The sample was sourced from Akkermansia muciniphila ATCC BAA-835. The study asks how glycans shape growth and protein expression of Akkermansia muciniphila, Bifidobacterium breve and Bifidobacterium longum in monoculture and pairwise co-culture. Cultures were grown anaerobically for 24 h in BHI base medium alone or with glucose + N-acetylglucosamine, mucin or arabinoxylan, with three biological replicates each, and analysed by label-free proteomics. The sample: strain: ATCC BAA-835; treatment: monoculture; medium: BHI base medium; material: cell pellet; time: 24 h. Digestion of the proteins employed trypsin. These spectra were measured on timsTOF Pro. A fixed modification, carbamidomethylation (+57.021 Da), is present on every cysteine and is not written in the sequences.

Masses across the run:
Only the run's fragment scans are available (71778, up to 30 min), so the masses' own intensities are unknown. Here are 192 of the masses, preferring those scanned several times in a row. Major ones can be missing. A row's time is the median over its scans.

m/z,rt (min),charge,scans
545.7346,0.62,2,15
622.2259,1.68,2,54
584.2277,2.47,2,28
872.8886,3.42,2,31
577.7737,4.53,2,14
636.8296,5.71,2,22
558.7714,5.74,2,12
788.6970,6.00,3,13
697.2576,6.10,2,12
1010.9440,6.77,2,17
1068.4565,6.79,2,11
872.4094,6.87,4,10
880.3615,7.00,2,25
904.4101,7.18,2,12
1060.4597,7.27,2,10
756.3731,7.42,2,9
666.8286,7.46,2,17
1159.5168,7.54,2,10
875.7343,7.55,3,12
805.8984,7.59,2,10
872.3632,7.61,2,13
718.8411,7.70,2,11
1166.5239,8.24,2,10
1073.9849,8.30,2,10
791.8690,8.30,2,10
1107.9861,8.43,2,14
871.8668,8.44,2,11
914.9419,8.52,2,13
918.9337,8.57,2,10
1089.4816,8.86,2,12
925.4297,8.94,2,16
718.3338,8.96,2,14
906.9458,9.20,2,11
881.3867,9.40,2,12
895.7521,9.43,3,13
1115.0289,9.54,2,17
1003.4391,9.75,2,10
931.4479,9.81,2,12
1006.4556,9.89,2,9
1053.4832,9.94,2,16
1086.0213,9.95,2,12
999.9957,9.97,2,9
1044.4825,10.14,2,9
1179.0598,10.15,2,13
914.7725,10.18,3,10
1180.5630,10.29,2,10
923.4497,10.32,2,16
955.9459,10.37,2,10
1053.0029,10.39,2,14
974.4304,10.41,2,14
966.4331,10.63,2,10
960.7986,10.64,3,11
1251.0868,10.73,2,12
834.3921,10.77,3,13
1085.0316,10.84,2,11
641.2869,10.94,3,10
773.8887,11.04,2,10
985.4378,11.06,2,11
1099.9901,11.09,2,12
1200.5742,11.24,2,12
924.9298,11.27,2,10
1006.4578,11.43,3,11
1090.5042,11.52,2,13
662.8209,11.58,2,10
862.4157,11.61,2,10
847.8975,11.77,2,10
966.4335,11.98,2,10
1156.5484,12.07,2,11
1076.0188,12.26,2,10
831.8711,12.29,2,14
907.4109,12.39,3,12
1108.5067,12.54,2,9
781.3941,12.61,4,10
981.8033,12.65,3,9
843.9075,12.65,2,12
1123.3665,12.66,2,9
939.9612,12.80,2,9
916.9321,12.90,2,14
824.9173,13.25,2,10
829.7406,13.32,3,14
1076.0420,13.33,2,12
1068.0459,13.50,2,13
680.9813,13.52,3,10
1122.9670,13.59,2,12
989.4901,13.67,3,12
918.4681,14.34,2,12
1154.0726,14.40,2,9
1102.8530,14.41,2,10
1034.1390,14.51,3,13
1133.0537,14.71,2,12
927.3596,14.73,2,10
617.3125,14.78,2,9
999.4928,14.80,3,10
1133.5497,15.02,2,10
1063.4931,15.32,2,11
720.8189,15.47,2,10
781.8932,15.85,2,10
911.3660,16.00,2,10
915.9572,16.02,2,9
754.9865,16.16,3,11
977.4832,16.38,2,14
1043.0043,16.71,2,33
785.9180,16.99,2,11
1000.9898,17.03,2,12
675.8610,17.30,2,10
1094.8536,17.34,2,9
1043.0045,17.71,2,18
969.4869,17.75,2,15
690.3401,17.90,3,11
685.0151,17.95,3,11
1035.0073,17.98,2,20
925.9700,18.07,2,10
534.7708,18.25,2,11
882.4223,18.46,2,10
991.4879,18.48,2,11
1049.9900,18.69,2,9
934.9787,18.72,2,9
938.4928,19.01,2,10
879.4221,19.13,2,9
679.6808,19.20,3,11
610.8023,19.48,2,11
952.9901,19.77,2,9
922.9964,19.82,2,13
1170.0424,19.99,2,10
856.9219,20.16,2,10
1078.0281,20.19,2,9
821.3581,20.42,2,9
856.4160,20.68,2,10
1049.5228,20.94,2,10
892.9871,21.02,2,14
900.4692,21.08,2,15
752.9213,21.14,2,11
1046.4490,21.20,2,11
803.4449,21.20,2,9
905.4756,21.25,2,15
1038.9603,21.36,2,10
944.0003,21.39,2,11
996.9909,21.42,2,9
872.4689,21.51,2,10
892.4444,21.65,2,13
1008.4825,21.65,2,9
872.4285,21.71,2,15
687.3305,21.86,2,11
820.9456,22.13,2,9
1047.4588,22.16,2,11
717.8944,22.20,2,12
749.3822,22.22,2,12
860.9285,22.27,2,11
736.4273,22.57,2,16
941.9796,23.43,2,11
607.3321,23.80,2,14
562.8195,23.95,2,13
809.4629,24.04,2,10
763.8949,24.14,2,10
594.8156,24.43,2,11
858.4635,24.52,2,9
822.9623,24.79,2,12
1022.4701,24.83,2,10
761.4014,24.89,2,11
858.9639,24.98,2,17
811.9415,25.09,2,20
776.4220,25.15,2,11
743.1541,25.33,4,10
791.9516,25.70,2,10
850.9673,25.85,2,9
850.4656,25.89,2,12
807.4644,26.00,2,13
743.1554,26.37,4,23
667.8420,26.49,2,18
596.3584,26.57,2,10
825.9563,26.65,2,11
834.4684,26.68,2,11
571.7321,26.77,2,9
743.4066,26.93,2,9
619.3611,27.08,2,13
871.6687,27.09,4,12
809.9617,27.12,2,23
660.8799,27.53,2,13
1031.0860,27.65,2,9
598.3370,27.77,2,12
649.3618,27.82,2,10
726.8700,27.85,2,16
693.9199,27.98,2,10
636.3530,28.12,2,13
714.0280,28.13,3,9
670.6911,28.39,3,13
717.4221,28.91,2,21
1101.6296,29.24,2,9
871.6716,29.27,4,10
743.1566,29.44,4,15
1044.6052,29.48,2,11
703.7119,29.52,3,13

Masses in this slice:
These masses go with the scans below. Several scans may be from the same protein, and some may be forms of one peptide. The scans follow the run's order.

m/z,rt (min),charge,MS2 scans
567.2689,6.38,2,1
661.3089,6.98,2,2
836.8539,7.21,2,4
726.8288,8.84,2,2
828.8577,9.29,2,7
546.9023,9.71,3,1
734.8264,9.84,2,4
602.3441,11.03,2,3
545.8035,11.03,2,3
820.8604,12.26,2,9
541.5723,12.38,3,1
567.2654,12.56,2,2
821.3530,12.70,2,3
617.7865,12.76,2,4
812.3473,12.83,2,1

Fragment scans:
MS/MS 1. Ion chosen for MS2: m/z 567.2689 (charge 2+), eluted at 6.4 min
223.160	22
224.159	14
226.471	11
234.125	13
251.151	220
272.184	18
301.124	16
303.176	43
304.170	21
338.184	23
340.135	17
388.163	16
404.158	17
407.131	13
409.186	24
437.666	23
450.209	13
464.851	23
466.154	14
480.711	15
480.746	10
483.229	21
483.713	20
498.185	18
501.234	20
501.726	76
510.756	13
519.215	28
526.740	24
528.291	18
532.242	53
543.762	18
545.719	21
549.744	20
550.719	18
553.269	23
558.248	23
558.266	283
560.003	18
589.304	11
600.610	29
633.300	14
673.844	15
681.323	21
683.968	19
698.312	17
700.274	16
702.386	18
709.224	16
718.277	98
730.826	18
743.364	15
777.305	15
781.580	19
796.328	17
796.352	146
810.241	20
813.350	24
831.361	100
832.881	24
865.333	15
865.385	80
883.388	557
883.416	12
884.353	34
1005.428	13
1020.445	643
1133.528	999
Best hit: IHSYTNDQR (prob. 99%)
What each peak is:
251.15,b2+
303.18,y2+
338.18,b3+
388.16,internal-HSY
483.23,b4-H2O+
501.73,y8-H2O++
532.24,y4+
558.27,parent-H2O++
633.30,y5+
698.31,b6-H2O+
796.35,y6+
813.35,b7-H2O+
831.36,b7+
865.39,y7-H2O+
883.39,y7+
1020.45,y8+
1133.53,parent+

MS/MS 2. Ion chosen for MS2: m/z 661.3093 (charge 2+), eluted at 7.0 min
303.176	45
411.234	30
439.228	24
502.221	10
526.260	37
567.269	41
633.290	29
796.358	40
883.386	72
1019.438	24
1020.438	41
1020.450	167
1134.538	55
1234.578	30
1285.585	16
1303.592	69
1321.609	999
Relative to scan 1, the neutral mass is about 188.08 Da heavier. Shared peaks include scan 1's y2+, y5+, y6+, y7+ and y8+. Moved by the same mass: scan 1's b2+ to 439.23 (b4+ here), b3+ to 526.26 (b5+ here), b7+ to 1019.44 (b9+ here).
Best hit: STIHSYTNDQR (prob. 99%)
What each peak is:
303.18,y2+
411.23,a4+
439.23,b4+
526.26,b5+
567.27,y9++
633.29,y5+
796.36,y6+
883.39,y7+
1019.44,b9+
1020.45,y8+
1234.58,y10+
1321.61,parent+

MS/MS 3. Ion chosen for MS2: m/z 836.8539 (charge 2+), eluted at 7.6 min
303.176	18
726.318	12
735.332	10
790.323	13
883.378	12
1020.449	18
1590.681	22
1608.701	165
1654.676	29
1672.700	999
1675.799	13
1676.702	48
Compared with scan 2, the neutral mass is about 351.09 Da heavier. Recurring here: that scan's y2+, y7+ and y8+. Moved by the same mass: scan 2's b4+ to 790.32 (b7+ here).
Best hit: GM[+15.9949]M[+15.9949]STIHSYTNDQR (prob. 60%)
What each peak is:
303.18,y2+
726.32,y12-NH3++
790.32,b7+
883.38,y7+
1020.45,y8+
1672.70,parent+

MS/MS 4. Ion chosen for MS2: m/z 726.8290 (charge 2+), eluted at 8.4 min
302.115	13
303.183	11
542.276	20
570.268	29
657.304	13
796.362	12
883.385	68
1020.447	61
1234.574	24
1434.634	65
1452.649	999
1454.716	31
Against scan 2, the neutral mass is about 131.04 Da heavier. Shared peaks include that scan's y2+, y6+, y7+, y8+ and y10+. Shifted by that mass: scan 2's b4+ to 570.27 (b5+ here), b5+ to 657.30 (b6+ here).
Best hit: MSTIHSYTNDQR (prob. 90%)
What each peak is:
302.12,b3-H2O+
303.18,y2+
542.28,a5+
570.27,b5+
657.30,b6+
796.36,y6+
883.39,y7+
1020.45,y8+
1234.57,y10+
1452.65,parent+

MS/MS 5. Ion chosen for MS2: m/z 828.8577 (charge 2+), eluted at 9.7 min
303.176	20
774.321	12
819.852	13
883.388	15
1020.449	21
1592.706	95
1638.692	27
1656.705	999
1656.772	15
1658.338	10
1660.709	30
Best hit: GM[+15.9949]MSTIHSYTNDQR (prob. 30%); alternatively GMM[+15.9949]STIHSYTNDQR (prob. 30%)
These differ only in where the modification sits.
What each peak is under the best match:
303.18,y2+
774.32,b7+
819.85,parent-H2O++
883.39,y7+
1020.45,y8+
1656.71,parent+

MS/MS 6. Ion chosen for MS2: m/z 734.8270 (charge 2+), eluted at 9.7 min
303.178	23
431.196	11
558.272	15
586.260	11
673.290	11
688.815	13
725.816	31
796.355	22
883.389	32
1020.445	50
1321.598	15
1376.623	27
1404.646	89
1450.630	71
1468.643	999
Relative to scan 4, the neutral mass is about 16.00 Da heavier. Recurring here: scan 4's y2+, y6+, y7+ and y8+. Moved by the same mass: scan 4's b5+ to 586.26, b6+ to 673.29.
Best hit: M[+15.9949]STIHSYTNDQR (prob. 90%)
What each peak is:
303.18,y2+
431.20,b4-H2O+
558.27,y9-H2O++
586.26,b5+
673.29,b6+
725.82,parent-H2O++
796.36,y6+
883.39,y7+
1020.45,y8+
1321.60,y11+
1468.64,parent+

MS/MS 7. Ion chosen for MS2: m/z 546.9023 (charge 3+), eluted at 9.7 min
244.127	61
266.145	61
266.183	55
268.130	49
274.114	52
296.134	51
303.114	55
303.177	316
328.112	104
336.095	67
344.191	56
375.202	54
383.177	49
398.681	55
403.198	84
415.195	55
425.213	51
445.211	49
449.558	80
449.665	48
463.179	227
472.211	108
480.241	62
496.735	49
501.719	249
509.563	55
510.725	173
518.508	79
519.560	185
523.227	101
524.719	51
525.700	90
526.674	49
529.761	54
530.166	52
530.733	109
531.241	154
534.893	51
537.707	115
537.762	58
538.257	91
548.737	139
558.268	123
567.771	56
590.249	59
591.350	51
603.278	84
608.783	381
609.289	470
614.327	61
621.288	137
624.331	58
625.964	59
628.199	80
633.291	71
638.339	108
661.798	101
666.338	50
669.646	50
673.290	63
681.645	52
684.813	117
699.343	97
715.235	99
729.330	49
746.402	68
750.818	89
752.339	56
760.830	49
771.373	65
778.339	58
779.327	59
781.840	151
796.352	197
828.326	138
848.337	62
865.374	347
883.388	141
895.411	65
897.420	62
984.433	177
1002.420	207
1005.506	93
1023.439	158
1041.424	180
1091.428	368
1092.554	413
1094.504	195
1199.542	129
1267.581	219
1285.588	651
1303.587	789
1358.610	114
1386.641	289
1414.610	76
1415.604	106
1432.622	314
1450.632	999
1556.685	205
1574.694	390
Best hit: unknown

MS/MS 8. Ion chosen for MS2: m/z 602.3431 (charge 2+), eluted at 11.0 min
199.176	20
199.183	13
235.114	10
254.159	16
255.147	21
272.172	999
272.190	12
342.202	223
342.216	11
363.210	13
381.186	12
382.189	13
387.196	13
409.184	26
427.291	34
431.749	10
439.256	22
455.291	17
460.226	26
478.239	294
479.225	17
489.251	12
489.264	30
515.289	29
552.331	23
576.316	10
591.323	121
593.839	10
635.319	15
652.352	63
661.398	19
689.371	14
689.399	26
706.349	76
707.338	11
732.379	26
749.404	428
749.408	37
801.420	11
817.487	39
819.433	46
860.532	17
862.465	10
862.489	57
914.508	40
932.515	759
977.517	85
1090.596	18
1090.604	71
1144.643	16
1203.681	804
Best hit: ILDLPHKDPR (prob. 99%)
What each peak is:
199.18,a2+
254.16,y2-H2O+
255.15,y2-NH3+
272.17,y2+
342.20,b3+
381.19,internal-HKD
387.20,y3+
427.29,a4+
431.75,y7++
439.26,internal-LDLP
455.29,b4+
478.24,internal-PHKD
489.26,y8++
515.29,y4+
552.33,b5+
593.84,parent-NH3++
635.32,y5-NH3+
652.35,y5+
661.40,a6+
689.40,b6+
732.38,y6-NH3+
749.40,y6+
817.49,b7+
862.49,y7+
914.51,b8-H2O+
932.52,b8+
977.52,y8+
1090.60,y9+
1203.68,parent+

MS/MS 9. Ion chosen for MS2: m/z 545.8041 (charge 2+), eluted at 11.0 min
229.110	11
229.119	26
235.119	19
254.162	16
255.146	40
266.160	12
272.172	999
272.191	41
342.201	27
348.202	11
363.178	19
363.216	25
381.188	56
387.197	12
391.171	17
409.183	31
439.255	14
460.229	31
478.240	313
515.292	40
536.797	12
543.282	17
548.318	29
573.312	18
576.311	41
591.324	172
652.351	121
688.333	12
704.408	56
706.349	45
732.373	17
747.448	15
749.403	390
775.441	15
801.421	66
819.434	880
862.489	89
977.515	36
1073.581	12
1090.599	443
Against scan 8, the neutral mass is about 113.08 Da lighter. The peaks in common include scan 8's y2+, y3+, y4+, y5+, y6+, y7+ and y8+. Shifted by that mass: scan 8's b3+ to 229.12 (b2+ here), b5+ to 439.26 (b4+ here), b6+ to 576.31 (b5+ here), b7+ to 704.41 (b6+ here), b8+ to 819.43 (b7+ here).
Best hit: LDLPHKDPR (prob. 99%)
What each peak is:
229.12,b2+
235.12,internal-PH
254.16,y2-H2O+
255.15,y2-NH3+
266.16,internal-HK
272.17,y2+
342.20,b3+
348.20,internal-LPH
363.22,internal-PHK
381.19,internal-HKD
387.20,y3+
439.26,b4+
478.24,internal-PHKD
515.29,y4+
536.80,parent-H2O++
548.32,a5+
576.31,b5+
652.35,y5+
704.41,b6+
732.37,y6-NH3+
749.40,y6+
801.42,b7-H2O+
819.43,b7+
862.49,y7+
977.52,y8+
1090.60,parent+

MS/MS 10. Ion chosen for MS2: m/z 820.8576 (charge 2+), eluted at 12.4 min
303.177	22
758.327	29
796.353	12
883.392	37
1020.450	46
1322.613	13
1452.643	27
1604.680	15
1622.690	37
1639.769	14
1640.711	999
Against scan 4, the neutral mass is about 188.06 Da heavier. Recurring here: scan 4's y2+, y6+, y7+ and y8+. Moved by the same mass: scan 4's b5+ to 758.33 (b7+ here).
Best hit: GMMSTIHSYTNDQR (prob. 90%)
What each peak is:
303.18,y2+
758.33,b7+
796.35,y6+
883.39,y7+
1020.45,y8+
1452.64,y12+
1640.71,parent+

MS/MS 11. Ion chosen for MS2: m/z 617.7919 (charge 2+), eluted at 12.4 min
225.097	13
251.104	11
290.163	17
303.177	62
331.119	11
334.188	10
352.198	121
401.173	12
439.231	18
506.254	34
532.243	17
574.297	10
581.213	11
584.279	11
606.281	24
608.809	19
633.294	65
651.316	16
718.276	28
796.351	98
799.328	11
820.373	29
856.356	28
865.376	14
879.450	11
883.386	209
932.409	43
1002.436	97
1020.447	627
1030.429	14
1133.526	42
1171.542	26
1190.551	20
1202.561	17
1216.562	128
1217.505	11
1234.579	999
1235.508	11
Against scan 2, the neutral mass is about 87.03 Da lighter. Recurring here: that scan's y2+, y5+, y6+, y7+ and y8+. Shifted by that mass: scan 2's b4+ to 352.20 (b3+ here), b5+ to 439.23 (b4+ here), b9+ to 932.41 (b8+ here).
Best hit: TIHSYTNDQR (prob. 99%)
What each peak is:
225.10,internal-HS
251.10,internal-SY
303.18,y2+
334.19,b3-H2O+
352.20,b3+
401.17,y3-NH3+
439.23,b4+
532.24,y4+
584.28,b5-H2O+
633.29,y5+
796.35,y6+
865.38,y7-H2O+
883.39,y7+
932.41,b8+
1002.44,y8-H2O+
1020.45,y8+
1133.53,y9+
1234.58,parent+

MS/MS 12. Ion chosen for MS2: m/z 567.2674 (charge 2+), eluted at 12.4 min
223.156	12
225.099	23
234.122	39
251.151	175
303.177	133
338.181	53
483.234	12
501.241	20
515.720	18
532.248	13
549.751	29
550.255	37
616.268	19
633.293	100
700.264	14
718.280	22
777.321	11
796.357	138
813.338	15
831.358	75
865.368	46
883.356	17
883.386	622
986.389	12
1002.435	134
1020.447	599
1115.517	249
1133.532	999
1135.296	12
The same precursor as scan 1, but 6 min later. Recurring here: scan 1's b3+, b7+, y2+, y4+, y5+, y6+, y7+ and y8+.
Best hit: IHSYTNDQR (prob. 99%)
What each peak is:
223.16,a2+
225.10,internal-HS
251.15,b2+
303.18,y2+
338.18,b3+
483.23,b4-H2O+
501.24,b4+
532.25,y4+
616.27,y5-NH3+
633.29,y5+
796.36,y6+
831.36,b7+
883.39,y7+
1002.44,y8-H2O+
1020.45,y8+
1133.53,parent+

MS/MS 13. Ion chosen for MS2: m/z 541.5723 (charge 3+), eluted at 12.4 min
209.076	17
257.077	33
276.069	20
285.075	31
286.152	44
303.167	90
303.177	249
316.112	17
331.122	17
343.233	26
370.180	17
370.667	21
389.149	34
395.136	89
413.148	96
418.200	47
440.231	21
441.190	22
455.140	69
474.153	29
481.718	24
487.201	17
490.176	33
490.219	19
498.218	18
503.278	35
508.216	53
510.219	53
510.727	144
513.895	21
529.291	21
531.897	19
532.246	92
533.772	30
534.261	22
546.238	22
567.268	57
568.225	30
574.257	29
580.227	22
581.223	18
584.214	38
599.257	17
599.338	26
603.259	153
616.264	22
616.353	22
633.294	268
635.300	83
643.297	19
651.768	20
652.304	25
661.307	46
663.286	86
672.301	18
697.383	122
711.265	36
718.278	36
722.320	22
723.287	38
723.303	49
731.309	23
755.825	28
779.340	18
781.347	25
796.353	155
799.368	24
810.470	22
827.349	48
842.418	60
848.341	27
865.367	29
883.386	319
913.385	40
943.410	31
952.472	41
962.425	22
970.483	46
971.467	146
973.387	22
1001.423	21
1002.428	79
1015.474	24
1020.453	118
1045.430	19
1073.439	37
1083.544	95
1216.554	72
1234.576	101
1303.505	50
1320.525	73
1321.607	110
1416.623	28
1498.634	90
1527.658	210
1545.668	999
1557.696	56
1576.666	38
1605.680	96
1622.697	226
Best hit: unknown

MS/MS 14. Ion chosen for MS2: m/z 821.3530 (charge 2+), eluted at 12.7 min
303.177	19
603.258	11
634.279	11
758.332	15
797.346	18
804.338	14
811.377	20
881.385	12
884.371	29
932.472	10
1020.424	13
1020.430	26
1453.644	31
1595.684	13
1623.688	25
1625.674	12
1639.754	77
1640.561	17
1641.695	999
Relative to scan 10, this peptide measures about 0.99 Da heavier. The peaks in common include scan 10's b7+ and y2+. Shifted by that mass: scan 10's y6+ to 797.35, y7+ to 884.37, y12+ to 1453.64.
Best hit: GMMSTIHSYTN[+0.9840]DQR (prob. 85%)
What each peak is:
303.18,y2+
603.26,b6-H2O+
634.28,y5+
758.33,b7+
797.35,y6+
884.37,y7+
1453.64,y12+
1641.70,parent+

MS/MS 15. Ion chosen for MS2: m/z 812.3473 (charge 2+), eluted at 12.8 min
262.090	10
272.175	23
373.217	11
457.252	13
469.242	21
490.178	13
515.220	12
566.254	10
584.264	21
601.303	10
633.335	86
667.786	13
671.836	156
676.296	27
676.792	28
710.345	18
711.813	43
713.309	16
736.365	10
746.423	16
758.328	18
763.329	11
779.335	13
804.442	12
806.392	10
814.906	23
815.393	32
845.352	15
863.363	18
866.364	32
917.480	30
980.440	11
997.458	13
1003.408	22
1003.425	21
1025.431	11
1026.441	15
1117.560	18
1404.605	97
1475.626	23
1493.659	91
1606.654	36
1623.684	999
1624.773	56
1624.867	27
Best hit: GMMSTIHSYTN[-17.0265]DQR (prob. 20%); alternatively GMMSTIHSYTNDQ[-17.0265]R (prob. 15%)
These differ only in where the modification sits.
What each peak is under the best match:
490.18,b5-H2O+
515.22,y4+
758.33,b7+
779.34,y6+
845.35,b8+
866.36,y7+
1003.43,y8+
1623.68,parent+

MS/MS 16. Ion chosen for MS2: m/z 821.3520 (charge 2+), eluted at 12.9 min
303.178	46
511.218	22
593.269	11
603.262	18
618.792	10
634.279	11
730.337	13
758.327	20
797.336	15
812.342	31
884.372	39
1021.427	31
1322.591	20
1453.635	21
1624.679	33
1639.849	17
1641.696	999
The same precursor as scan 14 and at about the same time. Shared peaks include scan 14's b7+, y2+, y5+, y6+, y7+ and y12+.
Best hit: GMMSTIHSYTN[+0.9840]DQR (prob. 95%)
What each peak is:
303.18,y2+
511.22,y8++
603.26,b6-H2O+
634.28,y5+
730.34,a7+
758.33,b7+
797.34,y6+
812.34,parent-H2O++
884.37,y7+
1021.43,y8+
1322.59,y11+
1453.64,y12+
1641.70,parent+

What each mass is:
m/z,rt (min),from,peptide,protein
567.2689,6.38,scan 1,IHSYTNDQR,Glyceraldehyde-3-phosphate dehydrogenase (B2UKW7)
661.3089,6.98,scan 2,STIHSYTNDQR,Glyceraldehyde-3-phosphate dehydrogenase (B2UKW7)
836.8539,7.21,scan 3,GM[+15.9949]M[+15.9949]STIHSYTNDQR (uncertain),"Glyceraldehyde-3-phosphate dehydrogenase (B2UKW7), if the peptide is right"
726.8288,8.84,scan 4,MSTIHSYTNDQR,Glyceraldehyde-3-phosphate dehydrogenase (B2UKW7)
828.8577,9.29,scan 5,GM[+15.9949]MSTIHSYTNDQR (only a guess),"Glyceraldehyde-3-phosphate dehydrogenase (B2UKW7), if the peptide is right"
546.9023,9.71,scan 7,not assigned,-
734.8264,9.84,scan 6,M[+15.9949]STIHSYTNDQR,Glyceraldehyde-3-phosphate dehydrogenase (B2UKW7)
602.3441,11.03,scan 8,ILDLPHKDPR,Glyceraldehyde-3-phosphate dehydrogenase (B2UKW7)
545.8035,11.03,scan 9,LDLPHKDPR,Glyceraldehyde-3-phosphate dehydrogenase (B2UKW7)
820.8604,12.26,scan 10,GMMSTIHSYTNDQR,Glyceraldehyde-3-phosphate dehydrogenase (B2UKW7)
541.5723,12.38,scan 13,not assigned,-
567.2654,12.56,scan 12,IHSYTNDQR,Glyceraldehyde-3-phosphate dehydrogenase (B2UKW7)
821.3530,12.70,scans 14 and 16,GMMSTIHSYTN[+0.9840]DQR,Glyceraldehyde-3-phosphate dehydrogenase (B2UKW7)
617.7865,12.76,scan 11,TIHSYTNDQR,Glyceraldehyde-3-phosphate dehydrogenase (B2UKW7)
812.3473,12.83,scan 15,GMMSTIHSYTN[-17.0265]DQR (only a guess),"Glyceraldehyde-3-phosphate dehydrogenase (B2UKW7), if the peptide is right"

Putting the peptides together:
- Scans 1, 2, 4, 6, 8, 9, 10, 11, 12, 14 and 16: 7 peptides of Glyceraldehyde-3-phosphate dehydrogenase (Amuc_1417, B2UKW7). These scans cover residues 172-195 of its 341 residues. Scans 3, 5 and 15 may belong here too.